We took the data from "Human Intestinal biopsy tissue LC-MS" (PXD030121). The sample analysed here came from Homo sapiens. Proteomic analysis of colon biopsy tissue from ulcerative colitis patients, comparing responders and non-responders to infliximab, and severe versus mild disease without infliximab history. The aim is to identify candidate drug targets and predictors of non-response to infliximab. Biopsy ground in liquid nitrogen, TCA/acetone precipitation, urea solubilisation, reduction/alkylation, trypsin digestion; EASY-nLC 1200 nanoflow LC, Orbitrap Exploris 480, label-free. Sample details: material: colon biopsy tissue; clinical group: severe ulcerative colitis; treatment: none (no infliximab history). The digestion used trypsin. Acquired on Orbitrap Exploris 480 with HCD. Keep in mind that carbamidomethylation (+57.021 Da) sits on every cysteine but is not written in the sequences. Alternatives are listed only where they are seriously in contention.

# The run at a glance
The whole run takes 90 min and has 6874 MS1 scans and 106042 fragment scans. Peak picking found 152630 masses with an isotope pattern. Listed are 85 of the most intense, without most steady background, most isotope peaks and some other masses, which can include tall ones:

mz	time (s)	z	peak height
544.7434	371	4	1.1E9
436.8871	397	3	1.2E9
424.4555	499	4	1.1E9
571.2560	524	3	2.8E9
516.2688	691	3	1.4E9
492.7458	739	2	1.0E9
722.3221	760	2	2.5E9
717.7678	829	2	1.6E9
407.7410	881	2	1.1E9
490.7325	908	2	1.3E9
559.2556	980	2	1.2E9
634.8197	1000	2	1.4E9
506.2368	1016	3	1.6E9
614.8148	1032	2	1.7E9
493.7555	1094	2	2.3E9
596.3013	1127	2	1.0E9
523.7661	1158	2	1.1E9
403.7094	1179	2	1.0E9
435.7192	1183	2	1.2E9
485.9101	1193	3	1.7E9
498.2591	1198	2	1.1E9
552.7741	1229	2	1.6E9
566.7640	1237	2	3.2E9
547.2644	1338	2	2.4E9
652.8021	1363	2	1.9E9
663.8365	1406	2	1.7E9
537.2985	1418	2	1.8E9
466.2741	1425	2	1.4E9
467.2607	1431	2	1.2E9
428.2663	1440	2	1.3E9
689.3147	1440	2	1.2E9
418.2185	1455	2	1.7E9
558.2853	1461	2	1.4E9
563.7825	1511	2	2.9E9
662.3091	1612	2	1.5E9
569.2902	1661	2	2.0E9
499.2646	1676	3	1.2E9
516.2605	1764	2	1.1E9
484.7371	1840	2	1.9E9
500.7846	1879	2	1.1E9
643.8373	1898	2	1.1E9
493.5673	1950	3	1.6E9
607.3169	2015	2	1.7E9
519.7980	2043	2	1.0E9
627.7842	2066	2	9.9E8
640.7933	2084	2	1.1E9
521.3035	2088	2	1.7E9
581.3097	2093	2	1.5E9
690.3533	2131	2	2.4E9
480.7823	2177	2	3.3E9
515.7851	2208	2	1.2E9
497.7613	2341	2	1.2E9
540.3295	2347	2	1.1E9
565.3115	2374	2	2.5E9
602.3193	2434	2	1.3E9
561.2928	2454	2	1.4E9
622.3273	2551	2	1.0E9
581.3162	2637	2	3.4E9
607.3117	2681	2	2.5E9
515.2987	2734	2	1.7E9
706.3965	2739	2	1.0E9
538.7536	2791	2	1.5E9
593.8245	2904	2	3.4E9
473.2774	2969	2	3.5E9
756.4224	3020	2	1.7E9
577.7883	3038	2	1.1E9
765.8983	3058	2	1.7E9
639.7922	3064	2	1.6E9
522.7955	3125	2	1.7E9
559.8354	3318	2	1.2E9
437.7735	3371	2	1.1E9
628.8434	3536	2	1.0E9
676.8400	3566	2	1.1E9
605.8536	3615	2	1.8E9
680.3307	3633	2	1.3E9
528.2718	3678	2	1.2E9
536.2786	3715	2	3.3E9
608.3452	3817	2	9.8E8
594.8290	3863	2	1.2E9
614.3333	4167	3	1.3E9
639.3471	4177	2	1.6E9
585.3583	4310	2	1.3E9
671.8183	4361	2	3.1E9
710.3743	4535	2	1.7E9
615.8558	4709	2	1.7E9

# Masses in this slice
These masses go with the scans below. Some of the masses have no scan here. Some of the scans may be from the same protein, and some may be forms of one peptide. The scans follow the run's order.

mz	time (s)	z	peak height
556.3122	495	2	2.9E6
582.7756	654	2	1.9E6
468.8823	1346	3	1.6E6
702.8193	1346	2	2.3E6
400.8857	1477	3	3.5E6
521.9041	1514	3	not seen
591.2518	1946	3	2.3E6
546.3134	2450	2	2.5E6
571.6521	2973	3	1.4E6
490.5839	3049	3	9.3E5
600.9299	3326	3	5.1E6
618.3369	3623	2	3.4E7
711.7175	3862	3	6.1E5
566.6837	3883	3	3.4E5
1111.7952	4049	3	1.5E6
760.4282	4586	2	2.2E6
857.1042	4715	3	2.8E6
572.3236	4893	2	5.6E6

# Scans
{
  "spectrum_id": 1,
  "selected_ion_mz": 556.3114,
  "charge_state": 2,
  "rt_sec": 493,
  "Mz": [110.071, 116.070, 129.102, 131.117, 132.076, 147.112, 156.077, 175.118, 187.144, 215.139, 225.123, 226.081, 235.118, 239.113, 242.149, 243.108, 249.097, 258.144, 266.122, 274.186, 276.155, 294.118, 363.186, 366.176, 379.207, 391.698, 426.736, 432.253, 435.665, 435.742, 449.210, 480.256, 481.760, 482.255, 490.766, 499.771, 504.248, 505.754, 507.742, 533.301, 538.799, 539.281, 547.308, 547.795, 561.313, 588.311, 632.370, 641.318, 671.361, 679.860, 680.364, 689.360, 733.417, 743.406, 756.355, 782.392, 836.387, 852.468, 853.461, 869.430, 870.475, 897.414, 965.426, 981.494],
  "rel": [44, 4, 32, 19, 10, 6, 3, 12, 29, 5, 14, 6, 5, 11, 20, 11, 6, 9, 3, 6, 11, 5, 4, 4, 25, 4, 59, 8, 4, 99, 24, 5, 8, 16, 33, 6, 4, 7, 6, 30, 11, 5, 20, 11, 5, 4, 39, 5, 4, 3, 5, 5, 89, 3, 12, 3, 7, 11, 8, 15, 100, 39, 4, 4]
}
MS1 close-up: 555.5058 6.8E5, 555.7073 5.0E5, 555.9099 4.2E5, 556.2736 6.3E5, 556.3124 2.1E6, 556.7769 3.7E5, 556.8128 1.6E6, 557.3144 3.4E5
Matched peaks:
y1 +R: 175.118
y2 +V: 274.186
y4 +AS: 432.253
y5 +T: 533.301
y6 +V: 632.370
y7 +T: 733.417
y8 +H: 870.475
y8²⁺: 435.742
y9²⁺ +Q: 499.771
b2 +IQ: 242.149
b3 +H: 379.207
b4 +T: 480.256
b6 +VT: 680.364
y8-H2O: 852.468
y8-H2O²⁺: 426.736
y9-H2O²⁺: 490.766
b2-NH3: 225.123
b5-H2O: 561.313
precursor-H2O²⁺: 547.308
precursor-NH3²⁺: 547.795
internal HT: 239.113
internal ASV: 258.144
internal QH: 266.122
imm(H): 110.071
Possible identities:
1) IQHTVTASVR (almost certain)
Protein: von Willebrand factor (VWF, P04275)

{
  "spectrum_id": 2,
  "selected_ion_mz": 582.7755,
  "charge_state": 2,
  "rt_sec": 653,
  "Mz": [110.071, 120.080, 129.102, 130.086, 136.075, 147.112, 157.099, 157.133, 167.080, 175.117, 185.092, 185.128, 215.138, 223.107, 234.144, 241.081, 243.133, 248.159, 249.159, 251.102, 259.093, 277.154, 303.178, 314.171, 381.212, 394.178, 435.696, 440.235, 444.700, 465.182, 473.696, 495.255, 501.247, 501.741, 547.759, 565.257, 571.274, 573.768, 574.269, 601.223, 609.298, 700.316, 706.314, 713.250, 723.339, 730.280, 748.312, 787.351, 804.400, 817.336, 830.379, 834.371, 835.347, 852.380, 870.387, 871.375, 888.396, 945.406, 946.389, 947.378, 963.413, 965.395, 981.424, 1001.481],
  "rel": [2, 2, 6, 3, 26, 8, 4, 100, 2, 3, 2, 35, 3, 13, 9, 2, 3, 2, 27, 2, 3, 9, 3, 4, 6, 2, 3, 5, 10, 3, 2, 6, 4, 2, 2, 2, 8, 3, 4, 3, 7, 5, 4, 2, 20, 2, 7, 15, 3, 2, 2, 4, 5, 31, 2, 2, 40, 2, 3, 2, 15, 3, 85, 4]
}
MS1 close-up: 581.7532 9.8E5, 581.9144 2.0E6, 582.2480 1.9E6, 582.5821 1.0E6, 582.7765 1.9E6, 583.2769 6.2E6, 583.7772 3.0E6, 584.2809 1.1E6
Matched peaks:
y1 +R: 175.117
y3 +GA: 303.178
y4 +H: 440.235
y5 +M: 571.274
y6 +E: 700.316
y7 +S: 787.351
y7²⁺: 394.178
y8 +T: 888.396
y8²⁺: 444.700
y9 +L: 1001.481
y9²⁺: 501.247
b2 +YL: 277.154
y8-H2O: 870.387
y8-NH3: 871.375
y8-H2O²⁺: 435.696
a2: 249.159
precursor-H2O²⁺: 573.768
imm(H): 110.071
imm(Y): 136.075
precursor-H2O²⁺+i: 574.269
Possible identities:
1) YLTSEMHGAR (almost certain)
Protein: von Willebrand factor (VWF, P04275)

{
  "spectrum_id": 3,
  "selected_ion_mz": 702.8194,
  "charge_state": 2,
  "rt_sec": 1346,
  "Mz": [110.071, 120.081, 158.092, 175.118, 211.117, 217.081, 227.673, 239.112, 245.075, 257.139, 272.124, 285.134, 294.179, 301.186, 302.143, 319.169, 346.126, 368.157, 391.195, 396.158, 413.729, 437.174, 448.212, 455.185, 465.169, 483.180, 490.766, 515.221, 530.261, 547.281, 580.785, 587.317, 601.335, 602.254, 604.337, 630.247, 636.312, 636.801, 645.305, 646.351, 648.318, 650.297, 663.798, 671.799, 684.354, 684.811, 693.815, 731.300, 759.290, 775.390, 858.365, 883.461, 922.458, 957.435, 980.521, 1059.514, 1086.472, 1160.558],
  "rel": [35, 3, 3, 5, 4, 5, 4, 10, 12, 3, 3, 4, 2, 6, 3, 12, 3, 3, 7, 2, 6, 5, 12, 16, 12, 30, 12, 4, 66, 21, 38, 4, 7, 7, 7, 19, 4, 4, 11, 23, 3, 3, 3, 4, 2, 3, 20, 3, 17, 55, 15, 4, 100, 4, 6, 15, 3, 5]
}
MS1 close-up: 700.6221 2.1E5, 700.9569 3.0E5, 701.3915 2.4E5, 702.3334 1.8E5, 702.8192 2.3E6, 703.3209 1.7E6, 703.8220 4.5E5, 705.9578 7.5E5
Matched peaks:
y1 +R: 175.118
y3 +SG: 319.169
y4 +E: 448.212
y5 +V: 547.281
y6 +V: 646.351
y7 +E: 775.390
y8 +F: 922.458
y9 +H: 1059.514
y9²⁺: 530.261
y10 +T: 1160.558
y10²⁺: 580.785
y11²⁺ +E: 645.305
b2 +DE: 245.075
b3 +T: 346.126
b4 +H: 483.180
b5 +F: 630.247
b6 +E: 759.290
b7 +V: 858.365
b8 +V: 957.435
b9 +E: 1086.472
y1-NH3: 158.092
y3-NH3: 302.143
b4-H2O: 465.169
a2: 217.081
a4: 455.185
a5: 602.254
a6: 731.300
precursor-H2O²⁺: 693.815
internal TH-CO: 211.117
internal TH: 239.112
internal HF-CO: 257.139
internal HF: 285.134
internal ETH: 368.157
internal ETHF: 515.221
imm(H): 110.071
imm(F): 120.081
Possible identities:
1) DETHFEVVESGR (almost certain)
Protein: von Willebrand factor (VWF, P04275)

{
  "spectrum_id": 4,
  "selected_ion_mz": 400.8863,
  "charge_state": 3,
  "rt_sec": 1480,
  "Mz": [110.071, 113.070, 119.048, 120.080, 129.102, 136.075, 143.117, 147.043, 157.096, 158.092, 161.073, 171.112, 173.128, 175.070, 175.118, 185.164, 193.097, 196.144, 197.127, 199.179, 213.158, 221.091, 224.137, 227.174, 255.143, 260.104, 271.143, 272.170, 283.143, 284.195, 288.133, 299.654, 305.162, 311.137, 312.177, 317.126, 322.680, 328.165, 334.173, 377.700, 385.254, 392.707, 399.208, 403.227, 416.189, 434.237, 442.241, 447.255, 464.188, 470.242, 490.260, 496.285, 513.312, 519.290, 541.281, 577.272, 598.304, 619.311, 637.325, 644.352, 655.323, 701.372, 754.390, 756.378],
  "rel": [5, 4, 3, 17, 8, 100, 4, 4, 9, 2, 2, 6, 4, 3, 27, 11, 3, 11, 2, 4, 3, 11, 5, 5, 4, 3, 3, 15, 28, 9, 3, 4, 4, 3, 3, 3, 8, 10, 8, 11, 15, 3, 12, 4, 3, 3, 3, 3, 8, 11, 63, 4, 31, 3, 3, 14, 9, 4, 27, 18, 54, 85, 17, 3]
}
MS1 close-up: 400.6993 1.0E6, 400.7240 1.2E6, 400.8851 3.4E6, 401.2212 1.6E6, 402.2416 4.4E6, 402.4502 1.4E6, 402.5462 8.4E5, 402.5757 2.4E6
Matched peaks:
y1 +R: 175.118
y2 +H: 312.177
y3 +S: 399.208
y4 +A: 470.242
y5 +A: 541.281
y5²⁺: 271.143
y6 +G: 598.304
y6²⁺: 299.654
y7 +G: 655.323
y7²⁺: 328.165
y8 +V: 754.390
y8²⁺: 377.700
y9²⁺ +L: 434.237
y11²⁺ +GL: 519.290
b2 +YG: 221.091
b3 +L: 334.173
b4 +L: 447.255
y1-NH3: 158.092
a2: 193.097
internal VG-CO: 129.102
internal GL-CO: 143.117
internal VG: 157.096
internal GL: 171.112
internal LV-CO: 185.164
internal LL-CO: 199.179
internal LV: 213.158
internal LL: 227.174
internal GLL: 284.195
imm(H): 110.071
imm(Y): 136.075
Possible identities:
1) YGLLVGGAASHR (almost certain)
Protein: Nicotinate-nucleotide pyrophosphorylase [carboxylating] (QPRT, Q15274)

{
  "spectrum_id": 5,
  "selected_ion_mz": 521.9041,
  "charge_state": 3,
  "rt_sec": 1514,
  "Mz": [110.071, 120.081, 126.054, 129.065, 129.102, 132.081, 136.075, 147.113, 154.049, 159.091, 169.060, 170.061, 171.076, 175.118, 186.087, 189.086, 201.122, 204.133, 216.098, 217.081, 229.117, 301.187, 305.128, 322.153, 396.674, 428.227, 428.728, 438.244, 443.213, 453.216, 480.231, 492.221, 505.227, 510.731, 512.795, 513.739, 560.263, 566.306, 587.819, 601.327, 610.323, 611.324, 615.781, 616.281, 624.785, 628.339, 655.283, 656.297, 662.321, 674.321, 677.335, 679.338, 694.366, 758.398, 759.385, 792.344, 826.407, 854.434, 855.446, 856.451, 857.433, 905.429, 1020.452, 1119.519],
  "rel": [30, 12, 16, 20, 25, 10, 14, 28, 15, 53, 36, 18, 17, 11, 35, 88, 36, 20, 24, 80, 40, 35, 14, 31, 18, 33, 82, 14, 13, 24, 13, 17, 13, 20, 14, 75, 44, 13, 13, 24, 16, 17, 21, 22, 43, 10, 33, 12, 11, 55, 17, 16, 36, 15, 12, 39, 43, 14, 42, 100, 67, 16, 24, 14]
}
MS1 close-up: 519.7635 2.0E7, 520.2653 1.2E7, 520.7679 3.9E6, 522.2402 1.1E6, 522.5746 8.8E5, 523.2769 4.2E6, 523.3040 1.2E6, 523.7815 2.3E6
Matched peaks:
y1 +K: 147.113
y2 +G: 204.133
y4 +CQ: 492.221
y5 +Y: 655.283
y6 +H: 792.344
y6²⁺: 396.674
y7 +I: 905.429
y7²⁺: 453.216
y8 +D: 1020.452
y8²⁺: 510.731
y9 +V: 1119.519
y9²⁺: 560.263
y10²⁺ +E: 624.785
y11²⁺ +V: 674.321
b2 +SE: 217.081
y1-H2O: 129.102
y10-H2O²⁺: 615.781
a2: 189.086
internal VEVD: 443.213
imm(H): 110.071
imm(Y): 136.075
y10-H2O²⁺+i: 616.281
Possible identities:
1) SEVEVDIHYCQGK (almost certain)
Protein: von Willebrand factor (VWF, P04275)

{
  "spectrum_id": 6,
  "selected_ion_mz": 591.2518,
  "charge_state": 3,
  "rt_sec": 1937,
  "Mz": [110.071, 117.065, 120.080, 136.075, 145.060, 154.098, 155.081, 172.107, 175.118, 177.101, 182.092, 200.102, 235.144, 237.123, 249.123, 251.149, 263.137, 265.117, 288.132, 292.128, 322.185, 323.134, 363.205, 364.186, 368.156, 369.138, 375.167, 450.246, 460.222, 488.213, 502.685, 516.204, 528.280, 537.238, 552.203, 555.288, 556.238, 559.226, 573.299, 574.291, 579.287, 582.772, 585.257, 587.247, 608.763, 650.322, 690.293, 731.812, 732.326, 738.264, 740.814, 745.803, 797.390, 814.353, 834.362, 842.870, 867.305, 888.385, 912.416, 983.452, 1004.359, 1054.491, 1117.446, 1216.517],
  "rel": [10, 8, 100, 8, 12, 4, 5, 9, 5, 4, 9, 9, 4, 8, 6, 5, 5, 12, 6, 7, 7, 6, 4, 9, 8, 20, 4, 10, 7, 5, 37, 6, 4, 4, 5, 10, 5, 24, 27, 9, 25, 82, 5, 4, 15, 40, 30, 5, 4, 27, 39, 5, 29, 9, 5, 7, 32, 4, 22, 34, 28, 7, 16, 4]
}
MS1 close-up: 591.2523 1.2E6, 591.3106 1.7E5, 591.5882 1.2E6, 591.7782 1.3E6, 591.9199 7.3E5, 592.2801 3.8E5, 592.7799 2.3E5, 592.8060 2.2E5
Matched peaks:
y1 +R: 175.118
y4 +CCG: 552.203
y6 +GE: 738.264
y7 +E: 867.305
y8 +H: 1004.359
y8²⁺: 502.685
y9 +L: 1117.446
y9²⁺: 559.226
y10 +V: 1216.517
y10²⁺: 608.763
y11²⁺ +Y: 690.293
y12²⁺ +T: 740.814
y13²⁺ +F: 814.353
y14²⁺ +G: 842.870
b2 +SG: 145.060
b3 +F: 292.128
b5 +TY: 556.238
y12-H2O²⁺: 731.812
b4-H2O: 375.167
a2: 117.065
precursor-H2O³⁺: 585.257
internal YV-CO: 235.144
internal TY-CO: 237.123
internal FT: 249.123
internal LH: 251.149
internal YV: 263.137
internal TY: 265.117
internal TYV: 364.186
imm(H): 110.071
imm(F): 120.080
imm(Y): 136.075
Possible identities:
1) SGFTYVLHEGECCGR (almost certain)
Protein: von Willebrand factor (VWF, P04275)
Likely co-fragmented peptide: QAADFAEQFR (2+, m/z 591.78): b2 200.102, y2 322.185, y3 450.246, y4 579.287, y5 650.322, y6 797.390, y7 912.416, y8 983.452, y9 1054.491

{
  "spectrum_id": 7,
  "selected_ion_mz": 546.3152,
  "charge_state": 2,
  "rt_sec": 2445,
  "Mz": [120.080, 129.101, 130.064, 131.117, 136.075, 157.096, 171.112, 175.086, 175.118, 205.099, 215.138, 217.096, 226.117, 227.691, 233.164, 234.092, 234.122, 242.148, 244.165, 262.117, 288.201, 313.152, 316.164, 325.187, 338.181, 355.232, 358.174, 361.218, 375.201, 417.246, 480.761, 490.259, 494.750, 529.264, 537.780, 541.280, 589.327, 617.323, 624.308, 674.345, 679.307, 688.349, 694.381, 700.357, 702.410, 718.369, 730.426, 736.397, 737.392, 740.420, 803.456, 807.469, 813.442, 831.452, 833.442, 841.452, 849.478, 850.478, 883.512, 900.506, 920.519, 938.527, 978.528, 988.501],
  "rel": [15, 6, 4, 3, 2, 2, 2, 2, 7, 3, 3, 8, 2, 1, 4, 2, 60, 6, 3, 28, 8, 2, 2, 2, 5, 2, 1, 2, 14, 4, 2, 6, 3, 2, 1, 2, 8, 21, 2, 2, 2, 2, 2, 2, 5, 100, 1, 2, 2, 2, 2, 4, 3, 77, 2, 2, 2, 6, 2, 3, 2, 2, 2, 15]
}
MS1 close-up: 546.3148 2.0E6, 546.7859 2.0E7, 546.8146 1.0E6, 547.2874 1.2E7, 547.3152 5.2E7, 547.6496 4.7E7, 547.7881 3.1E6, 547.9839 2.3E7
Matched peaks:
y1 +R: 175.118
y2 +Y: 338.181
y4 +K(carb)D: 624.308
y5 +I: 737.392
y6 +L: 850.478
y7 +Q: 978.528
b2 +LQ: 242.148
b3 +L: 355.232
y6-NH3: 833.442
y7-H2O²⁺: 480.761
imm(Y): 136.075
Possible identities:
1) LQLIK(carb)DYR (less likely)
2) LGALAASGLYR (less likely)
Protein: 14-3-3 protein theta (YWHAQ, P27348), if the peptide is right

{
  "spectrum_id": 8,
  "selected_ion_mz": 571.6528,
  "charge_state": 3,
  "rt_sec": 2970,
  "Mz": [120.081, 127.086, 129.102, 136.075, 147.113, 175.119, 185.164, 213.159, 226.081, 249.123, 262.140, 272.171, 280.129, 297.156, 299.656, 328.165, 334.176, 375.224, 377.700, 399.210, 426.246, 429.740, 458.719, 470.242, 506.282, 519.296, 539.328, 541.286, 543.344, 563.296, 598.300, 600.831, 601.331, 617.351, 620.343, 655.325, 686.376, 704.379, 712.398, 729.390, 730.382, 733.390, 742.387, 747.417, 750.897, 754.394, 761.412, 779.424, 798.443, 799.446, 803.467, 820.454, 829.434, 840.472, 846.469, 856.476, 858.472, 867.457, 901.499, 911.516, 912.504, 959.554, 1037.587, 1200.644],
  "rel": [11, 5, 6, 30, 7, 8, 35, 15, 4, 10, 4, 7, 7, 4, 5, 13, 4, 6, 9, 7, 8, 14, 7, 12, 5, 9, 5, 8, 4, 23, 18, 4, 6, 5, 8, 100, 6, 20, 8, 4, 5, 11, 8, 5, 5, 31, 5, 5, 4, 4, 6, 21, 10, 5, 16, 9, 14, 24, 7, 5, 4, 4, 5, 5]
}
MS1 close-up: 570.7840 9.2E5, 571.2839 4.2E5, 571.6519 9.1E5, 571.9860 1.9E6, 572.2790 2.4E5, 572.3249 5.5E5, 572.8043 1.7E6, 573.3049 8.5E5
Against scan 4, the neutral mass is about 512.30 Da heavier. The peaks in common include scan 4's y5, y6, y6²⁺, y7, y7²⁺, y8, y8²⁺ and y11²⁺. Shifted by that mass: that scan's b2 to 733.390 (b6 here), b3 to 846.469 (b7 here), b4 to 959.554 (b8 here).
Matched peaks:
y1 +R: 175.119
y3 +SH: 399.210
y4 +A: 470.242
y5 +A: 541.286
y6 +G: 598.300
y6²⁺: 299.656
y7 +G: 655.325
y7²⁺: 328.165
y8 +V: 754.394
y8²⁺: 377.700
y11 +GLL: 1037.587
y11²⁺: 519.296
y12 +Y: 1200.644
y12²⁺: 600.831
y13²⁺ +K(carb): 686.376
y14²⁺ +E: 750.897
b2 +LV: 213.159
b6: 733.390
b7 +L: 846.469
b8 +L: 959.554
y5-H2O²⁺: 262.140
y14-NH3²⁺: 742.387
b15-NH3²⁺: 761.412
a2: 185.164
internal YGL: 334.176
imm(Y): 136.075
y12²⁺+i: 601.331
Possible identities:
1) LVEK(carb)YGLLVGGAASHR (highly likely)
Protein: Nicotinate-nucleotide pyrophosphorylase [carboxylating] (QPRT, Q15274)

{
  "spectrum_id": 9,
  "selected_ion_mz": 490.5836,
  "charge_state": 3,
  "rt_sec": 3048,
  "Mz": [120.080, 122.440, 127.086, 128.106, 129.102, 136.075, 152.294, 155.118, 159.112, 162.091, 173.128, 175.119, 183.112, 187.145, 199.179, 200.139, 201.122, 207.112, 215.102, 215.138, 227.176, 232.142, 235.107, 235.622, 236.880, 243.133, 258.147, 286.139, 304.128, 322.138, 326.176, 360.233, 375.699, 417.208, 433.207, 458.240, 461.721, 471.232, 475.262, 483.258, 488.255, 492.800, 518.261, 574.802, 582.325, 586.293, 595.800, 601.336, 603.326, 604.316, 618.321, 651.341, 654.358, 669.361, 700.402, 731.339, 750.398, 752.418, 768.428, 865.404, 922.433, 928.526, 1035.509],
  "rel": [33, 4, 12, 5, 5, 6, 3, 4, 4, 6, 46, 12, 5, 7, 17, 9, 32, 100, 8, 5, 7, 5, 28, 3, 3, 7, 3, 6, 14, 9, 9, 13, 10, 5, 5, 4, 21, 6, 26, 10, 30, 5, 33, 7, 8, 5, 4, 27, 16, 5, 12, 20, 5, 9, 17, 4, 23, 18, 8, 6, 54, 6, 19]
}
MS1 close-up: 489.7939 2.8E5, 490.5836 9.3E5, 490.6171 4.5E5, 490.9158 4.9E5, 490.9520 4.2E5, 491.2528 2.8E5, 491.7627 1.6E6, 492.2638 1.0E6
Matched peaks:
y1 +R: 175.119
y3 +GK: 360.233
y4 +N(deam): 475.262
y5 +Q: 603.326
y6 +F: 750.398
y6²⁺: 375.699
y7 +D: 865.404
y7²⁺: 433.207
y8 +G: 922.433
y8²⁺: 461.721
y9 +I: 1035.509
y9²⁺: 518.261
y10²⁺ +I: 574.802
y11²⁺ +S: 618.321
b2 +SF: 235.107
b3 +S: 322.138
y4-NH3: 458.240
y5-NH3: 586.293
b3-H2O: 304.128
b4-H2O: 417.208
a2: 207.112
internal SI-CO: 173.128
internal SI-H2O: 183.112
internal II-CO: 199.179
internal SI: 201.122
internal II: 227.176
internal IGD: 286.139
imm(F): 120.080
Possible identities:
1) SFSIIGDFQN(deam)GKR (almost certain)
Protein: von Willebrand factor (VWF, P04275)

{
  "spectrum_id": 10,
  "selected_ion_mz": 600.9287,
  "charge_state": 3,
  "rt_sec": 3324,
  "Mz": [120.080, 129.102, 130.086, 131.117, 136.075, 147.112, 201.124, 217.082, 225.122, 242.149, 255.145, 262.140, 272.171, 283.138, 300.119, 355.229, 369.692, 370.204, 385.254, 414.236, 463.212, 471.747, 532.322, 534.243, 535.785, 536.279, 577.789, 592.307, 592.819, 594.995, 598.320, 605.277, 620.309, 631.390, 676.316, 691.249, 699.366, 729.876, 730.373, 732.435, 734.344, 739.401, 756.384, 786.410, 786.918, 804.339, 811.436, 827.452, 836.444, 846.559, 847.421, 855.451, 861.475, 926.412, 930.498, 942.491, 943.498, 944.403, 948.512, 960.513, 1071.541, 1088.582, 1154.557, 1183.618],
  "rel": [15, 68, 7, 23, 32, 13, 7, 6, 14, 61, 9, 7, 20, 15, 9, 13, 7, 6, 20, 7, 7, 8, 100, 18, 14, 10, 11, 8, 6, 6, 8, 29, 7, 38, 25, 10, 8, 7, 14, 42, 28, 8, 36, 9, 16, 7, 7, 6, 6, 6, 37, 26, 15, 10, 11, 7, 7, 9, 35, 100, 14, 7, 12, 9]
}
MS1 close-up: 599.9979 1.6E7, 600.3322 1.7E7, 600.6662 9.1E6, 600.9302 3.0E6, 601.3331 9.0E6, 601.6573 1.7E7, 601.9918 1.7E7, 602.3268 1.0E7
Matched peaks:
y4: 463.212
y5 +A: 534.243
y6 +A: 605.277
y7 +A: 676.316
y9 +SY: 926.412
b6: 691.249
b7 +L: 804.339
b9-H2O: 944.403
imm(Y): 136.075
Possible identities:
1) ECLCGALASYAAACAGR (highly likely)
Protein: von Willebrand factor (VWF, P04275)

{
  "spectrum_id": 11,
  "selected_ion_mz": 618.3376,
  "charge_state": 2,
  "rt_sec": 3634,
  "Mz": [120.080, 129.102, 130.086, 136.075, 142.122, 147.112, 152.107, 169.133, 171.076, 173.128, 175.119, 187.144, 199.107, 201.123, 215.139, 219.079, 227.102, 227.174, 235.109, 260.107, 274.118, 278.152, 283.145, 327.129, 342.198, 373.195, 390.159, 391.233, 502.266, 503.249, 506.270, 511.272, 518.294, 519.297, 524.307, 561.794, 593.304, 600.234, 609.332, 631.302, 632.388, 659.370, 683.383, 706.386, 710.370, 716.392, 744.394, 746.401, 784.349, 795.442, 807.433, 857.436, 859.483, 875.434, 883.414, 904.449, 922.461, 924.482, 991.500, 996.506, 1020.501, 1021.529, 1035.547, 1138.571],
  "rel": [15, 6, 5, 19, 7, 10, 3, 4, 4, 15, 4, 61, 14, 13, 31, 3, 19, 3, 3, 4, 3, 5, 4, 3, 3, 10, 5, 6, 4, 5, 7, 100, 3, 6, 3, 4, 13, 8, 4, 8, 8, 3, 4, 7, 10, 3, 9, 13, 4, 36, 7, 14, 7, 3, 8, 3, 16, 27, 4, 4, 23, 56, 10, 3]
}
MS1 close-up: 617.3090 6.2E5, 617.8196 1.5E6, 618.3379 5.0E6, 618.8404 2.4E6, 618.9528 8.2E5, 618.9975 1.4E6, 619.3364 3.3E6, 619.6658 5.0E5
Matched peaks:
y1 +K: 147.112
y2 +M: 278.152
y3 +L: 391.233
y4 +Q: 519.297
y6 +YL: 795.442
y7 +E: 924.482
y8 +P: 1021.529
y8²⁺: 511.272
y9²⁺ +T: 561.794
b2 +LT: 215.139
y1-H2O: 129.102
y1-NH3: 130.086
y4-NH3: 502.266
a2: 187.144
precursor-H2O²⁺: 609.332
internal TP: 199.107
internal PE: 227.102
internal PEYL: 503.249
internal YLQL: 518.294
internal PEYLQL: 744.394
imm(Y): 136.075
Possible identities:
1) LTPEYLQLMK (almost certain)
Protein: Erlin-2 (ERLIN2, O94905)

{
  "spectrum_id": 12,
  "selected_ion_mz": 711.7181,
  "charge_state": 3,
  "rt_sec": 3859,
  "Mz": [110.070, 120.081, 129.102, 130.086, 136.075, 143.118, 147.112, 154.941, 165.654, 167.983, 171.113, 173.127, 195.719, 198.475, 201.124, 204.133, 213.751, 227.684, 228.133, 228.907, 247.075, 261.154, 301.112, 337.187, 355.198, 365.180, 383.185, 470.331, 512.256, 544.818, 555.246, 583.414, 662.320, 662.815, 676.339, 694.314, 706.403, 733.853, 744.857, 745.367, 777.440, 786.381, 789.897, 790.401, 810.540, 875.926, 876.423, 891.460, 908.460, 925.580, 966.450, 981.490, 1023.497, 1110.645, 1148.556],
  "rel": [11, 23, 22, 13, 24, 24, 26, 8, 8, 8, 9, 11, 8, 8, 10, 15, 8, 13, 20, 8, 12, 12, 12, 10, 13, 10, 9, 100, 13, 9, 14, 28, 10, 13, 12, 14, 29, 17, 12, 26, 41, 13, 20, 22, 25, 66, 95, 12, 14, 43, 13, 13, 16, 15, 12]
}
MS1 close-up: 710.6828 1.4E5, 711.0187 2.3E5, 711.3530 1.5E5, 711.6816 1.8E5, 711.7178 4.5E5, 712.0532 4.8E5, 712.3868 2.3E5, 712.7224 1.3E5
Matched peaks:
y1 +K: 147.112
y4 +PLL: 470.331
y5 +L: 583.414
y7 +VQ: 810.540
y8 +D: 925.580
y10 +GQ: 1110.645
b7: 706.403
b8 +A: 777.440
b9 +M: 908.460
b10 +D: 1023.497
b10²⁺: 512.256
b13²⁺ +GQD: 662.320
y1-H2O: 129.102
y1-NH3: 130.086
b9-NH3: 891.460
internal AGV: 228.133
internal DGQ: 301.112
imm(H): 110.070
Possible identities:
1) LK(carb)HGAGVAMDGQDVQLPLLK (less likely)
Protein: von Willebrand factor (VWF, P04275), if the peptide is right

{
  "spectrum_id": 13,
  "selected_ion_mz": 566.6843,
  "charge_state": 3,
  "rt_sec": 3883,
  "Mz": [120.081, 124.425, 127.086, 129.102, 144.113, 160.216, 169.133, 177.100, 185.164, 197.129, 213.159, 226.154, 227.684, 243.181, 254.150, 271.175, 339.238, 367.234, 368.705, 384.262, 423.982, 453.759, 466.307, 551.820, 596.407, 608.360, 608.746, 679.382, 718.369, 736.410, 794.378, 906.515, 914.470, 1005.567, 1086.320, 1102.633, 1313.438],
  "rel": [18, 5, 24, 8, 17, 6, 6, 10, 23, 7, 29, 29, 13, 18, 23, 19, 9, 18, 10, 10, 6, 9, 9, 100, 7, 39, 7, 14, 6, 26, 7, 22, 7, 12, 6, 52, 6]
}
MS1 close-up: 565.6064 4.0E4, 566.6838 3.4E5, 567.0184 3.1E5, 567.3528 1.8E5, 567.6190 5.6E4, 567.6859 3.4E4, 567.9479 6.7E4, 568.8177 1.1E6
Matched peaks:
y6: 679.382
y7 +G: 736.410
y7²⁺: 368.705
y9 +GI: 906.515
y9²⁺: 453.759
y10 +V: 1005.567
y11 +P: 1102.633
y11²⁺: 551.820
y12²⁺ +I: 608.360
b2 +K(carb)V: 271.175
b3 +I: 384.262
b5 +VI: 596.407
y1-H2O: 129.102
b2-NH3: 254.150
b2-H2O²⁺: 127.086
b3-NH3: 367.234
b4-NH3: 466.307
a1: 144.113
a2: 243.181
internal PV-CO: 169.133
internal VI-CO: 185.164
internal PV: 197.129
internal VI: 213.159
Possible identities:
1) K(carb)VIVIPVGIGPHANLK (highly likely)
2) (carb)-KVIVIPVGIGPHANLK (less likely)
Protein: von Willebrand factor (VWF, P04275)

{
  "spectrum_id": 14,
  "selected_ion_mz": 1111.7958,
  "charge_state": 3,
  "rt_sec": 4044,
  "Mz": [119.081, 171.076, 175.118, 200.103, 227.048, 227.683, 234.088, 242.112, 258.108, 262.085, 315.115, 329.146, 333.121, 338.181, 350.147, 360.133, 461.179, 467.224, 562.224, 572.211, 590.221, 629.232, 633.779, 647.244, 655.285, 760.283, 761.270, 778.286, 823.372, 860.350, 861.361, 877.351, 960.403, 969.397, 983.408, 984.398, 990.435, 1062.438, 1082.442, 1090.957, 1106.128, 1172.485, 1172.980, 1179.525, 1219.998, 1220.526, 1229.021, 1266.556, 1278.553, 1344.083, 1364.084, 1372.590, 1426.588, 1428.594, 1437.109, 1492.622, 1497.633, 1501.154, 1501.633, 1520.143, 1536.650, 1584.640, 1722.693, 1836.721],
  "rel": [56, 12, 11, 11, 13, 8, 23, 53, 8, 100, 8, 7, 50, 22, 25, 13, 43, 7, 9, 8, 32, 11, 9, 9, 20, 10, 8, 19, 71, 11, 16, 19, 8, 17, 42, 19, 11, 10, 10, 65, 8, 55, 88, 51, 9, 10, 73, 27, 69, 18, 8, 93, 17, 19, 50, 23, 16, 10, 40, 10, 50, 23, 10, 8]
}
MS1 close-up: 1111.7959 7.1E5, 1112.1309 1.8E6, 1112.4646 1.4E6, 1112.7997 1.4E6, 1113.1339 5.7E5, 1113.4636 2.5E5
Matched peaks:
y1 +R: 175.118
y2 +Y: 338.181
y3 +E: 467.224
y5 +GM: 655.285
y7 +PA: 823.372
y8 +C: 983.408
y10 +PV: 1179.525
y11 +S: 1266.556
y11²⁺: 633.779
y12 +C: 1426.588
y14 +SA: 1584.640
y15²⁺ +H: 861.361
y16 +D: 1836.721
y17²⁺ +T: 969.397
y18²⁺ +W: 1062.438
y19²⁺ +G: 1090.957
y20²⁺ +Y: 1172.485
y21²⁺ +L: 1229.021
y22²⁺ +V: 1278.553
y23²⁺ +M: 1344.083
y24²⁺ +G: 1372.590
y25²⁺ +E: 1437.109
y27²⁺ +AQ: 1536.650
b2 +TC: 262.085
b3 +A: 333.121
b4 +Q: 461.179
b5 +E: 590.221
b6 +G: 647.244
b7 +M: 778.286
b8 +V: 877.351
b9 +L: 990.435
b13: 1497.633
y17-H2O²⁺: 960.403
y19-NH3²⁺: 1082.442
y24-NH3²⁺: 1364.084
y25-NH3²⁺: 1428.594
y26-NH3²⁺: 1492.622
b3-H2O: 315.115
b5-H2O: 572.211
b6-H2O: 629.232
a2: 234.088
a5: 562.224
precursor-NH3³⁺: 1106.128
internal AQ: 200.103
internal QE: 258.108
internal AQE: 329.146
internal CAQ: 360.133
y20²⁺+i: 1172.980
Possible identities:
1) TCAQEGMVLYGWTDHSACSPVCPAGMEYR (almost certain)
Protein: von Willebrand factor (VWF, P04275)

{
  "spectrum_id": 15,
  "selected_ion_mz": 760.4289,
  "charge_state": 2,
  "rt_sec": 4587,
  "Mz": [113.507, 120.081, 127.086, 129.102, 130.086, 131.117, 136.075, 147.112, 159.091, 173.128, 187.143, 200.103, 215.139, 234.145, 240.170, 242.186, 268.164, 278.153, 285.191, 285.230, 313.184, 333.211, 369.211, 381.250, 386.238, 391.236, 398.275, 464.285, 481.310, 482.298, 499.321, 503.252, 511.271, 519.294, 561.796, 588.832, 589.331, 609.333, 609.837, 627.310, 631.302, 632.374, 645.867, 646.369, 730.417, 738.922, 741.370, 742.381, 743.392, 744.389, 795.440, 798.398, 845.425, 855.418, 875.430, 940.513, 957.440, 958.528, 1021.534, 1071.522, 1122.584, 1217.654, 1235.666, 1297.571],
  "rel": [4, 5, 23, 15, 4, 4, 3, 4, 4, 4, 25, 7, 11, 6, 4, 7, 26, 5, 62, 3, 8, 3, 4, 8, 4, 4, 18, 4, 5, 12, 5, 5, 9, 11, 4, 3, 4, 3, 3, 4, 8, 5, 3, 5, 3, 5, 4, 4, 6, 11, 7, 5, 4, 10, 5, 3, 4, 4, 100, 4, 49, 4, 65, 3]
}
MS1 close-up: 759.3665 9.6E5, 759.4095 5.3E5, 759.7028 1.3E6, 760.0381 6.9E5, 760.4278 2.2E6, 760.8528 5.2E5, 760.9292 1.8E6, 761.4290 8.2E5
Relative to scan 11, this peptide measures about 284.18 Da heavier. Recurring here: scan 11's y1, y2, y3, y4, y6, y8, y8²⁺ and y9²⁺. Shifted by that mass: scan 11's b2 to 499.321 (b4 here).
Matched peaks:
y1 +K: 147.112
y2 +M: 278.153
y3 +L: 391.236
y4 +Q: 519.294
y5 +L: 632.374
y6 +Y: 795.440
y8 +PE: 1021.534
y8²⁺: 511.271
y9 +T: 1122.584
y9²⁺: 561.796
y10 +L: 1235.666
b2 +LK(carb): 285.191
b3 +L: 398.275
b4 +T: 499.321
y1-H2O: 129.102
y1-NH3: 130.086
y10-H2O: 1217.654
y10-H2O²⁺: 609.333
b2-NH3: 268.164
b3-NH3: 381.250
b4-H2O: 481.310
b4-NH3: 482.298
internal LT-CO: 187.143
internal LT: 215.139
internal K(carb)LT: 386.238
internal PEYLQ: 631.302
internal PEYLQL: 744.389
imm(Y): 136.075
y10-H2O²⁺+i: 609.837
Possible identities:
1) LK(carb)LTPEYLQLMK (highly likely)
Protein: Erlin-2 (ERLIN2, O94905)

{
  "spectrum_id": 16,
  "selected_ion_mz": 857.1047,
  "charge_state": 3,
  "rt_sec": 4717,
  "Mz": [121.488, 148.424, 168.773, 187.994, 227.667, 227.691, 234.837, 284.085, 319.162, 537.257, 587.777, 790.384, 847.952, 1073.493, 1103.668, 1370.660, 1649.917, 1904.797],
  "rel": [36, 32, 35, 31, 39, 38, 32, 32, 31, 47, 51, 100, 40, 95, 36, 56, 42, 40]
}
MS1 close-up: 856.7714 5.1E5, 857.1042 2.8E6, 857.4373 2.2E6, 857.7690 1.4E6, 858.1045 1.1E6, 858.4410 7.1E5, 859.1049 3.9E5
Matched peaks: no assignments
Possible identities: unknown

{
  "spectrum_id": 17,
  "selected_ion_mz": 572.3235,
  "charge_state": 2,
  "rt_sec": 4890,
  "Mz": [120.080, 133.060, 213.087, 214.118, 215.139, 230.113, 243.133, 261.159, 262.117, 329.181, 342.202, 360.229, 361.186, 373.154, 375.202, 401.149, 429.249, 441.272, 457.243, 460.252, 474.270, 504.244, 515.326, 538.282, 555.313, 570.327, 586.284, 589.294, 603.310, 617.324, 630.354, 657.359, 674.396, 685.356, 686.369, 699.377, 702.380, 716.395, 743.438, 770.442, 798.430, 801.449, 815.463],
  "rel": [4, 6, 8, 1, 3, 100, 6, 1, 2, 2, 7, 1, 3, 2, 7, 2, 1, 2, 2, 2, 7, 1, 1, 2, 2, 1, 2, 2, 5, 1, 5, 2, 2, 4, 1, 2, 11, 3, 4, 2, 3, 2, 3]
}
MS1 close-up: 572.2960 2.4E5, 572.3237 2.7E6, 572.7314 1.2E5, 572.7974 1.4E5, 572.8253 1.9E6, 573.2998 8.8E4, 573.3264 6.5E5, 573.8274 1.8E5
Matched peaks:
y1 +N: 133.060
y2 +P: 230.113
y3 +V: 329.181
b2 +IE: 243.133
b3 +V: 342.202
b4 +V: 441.272
b5 +N: 555.313
b6 +F: 702.380
b7 +L: 815.463
y2-NH3: 213.087
b5-NH3: 538.282
b6-NH3: 685.356
b7-NH3: 798.430
a2: 215.139
internal VN: 214.118
internal FL: 261.159
internal NF: 262.117
internal FLV: 360.229
internal VNF: 361.186
internal NFL: 375.202
internal VVNF: 460.252
internal VNFL: 474.270
imm(F): 120.080
Possible identities:
1) IEVVNFLVPN (almost certain)
Protein: Erlin-2 (ERLIN2, O94905)

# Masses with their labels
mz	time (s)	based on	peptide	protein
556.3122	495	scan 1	IQHTVTASVR	VWF
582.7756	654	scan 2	YLTSEMHGAR	VWF
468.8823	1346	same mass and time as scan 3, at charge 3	DETHFEVVESGR	VWF
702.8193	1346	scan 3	DETHFEVVESGR	VWF
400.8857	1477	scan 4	YGLLVGGAASHR	QPRT
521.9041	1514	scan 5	SEVEVDIHYCQGK	VWF
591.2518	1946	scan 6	SGFTYVLHEGECCGR	VWF
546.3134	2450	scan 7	LQLIK(carb)DYR (only a guess)	YWHAQ, if the peptide is right
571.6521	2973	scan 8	LVEK(carb)YGLLVGGAASHR	QPRT
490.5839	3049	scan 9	SFSIIGDFQN(deam)GKR	VWF
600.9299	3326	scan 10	ECLCGALASYAAACAGR	VWF
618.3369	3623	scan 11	LTPEYLQLMK	ERLIN2
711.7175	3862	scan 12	LK(carb)HGAGVAMDGQDVQLPLLK (only a guess)	VWF, if the peptide is right
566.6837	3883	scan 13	K(carb)VIVIPVGIGPHANLK (site uncertain)	VWF
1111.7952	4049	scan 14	TCAQEGMVLYGWTDHSACSPVCPAGMEYR	VWF
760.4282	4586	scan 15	LK(carb)LTPEYLQLMK	ERLIN2
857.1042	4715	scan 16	not assigned	-
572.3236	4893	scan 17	IEVVNFLVPN	ERLIN2

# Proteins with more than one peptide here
- Scans 1, 2, 3, 5, 6, 9, 10, 13 and 14: 9 peptides of von Willebrand factor (VWF, P04275). These scans cover residues 69-81, 274-302, 482-491, 620-636, 949-960, 1408-1423, 1780-1789, 2479-2493 and 2741-2753 of its 2813 residues. Scan 12 may belong here too.
- Scans 4 and 8: 2 peptides of Nicotinate-nucleotide pyrophosphorylase [carboxylating] (QPRT, Q15274). These scans cover residues 146-161 of its 297 residues.
- Scans 11, 15 and 17: 3 peptides of Erlin-2 (ERLIN2, O94905). These scans cover residues 89-98 and 274-285 of its 339 residues.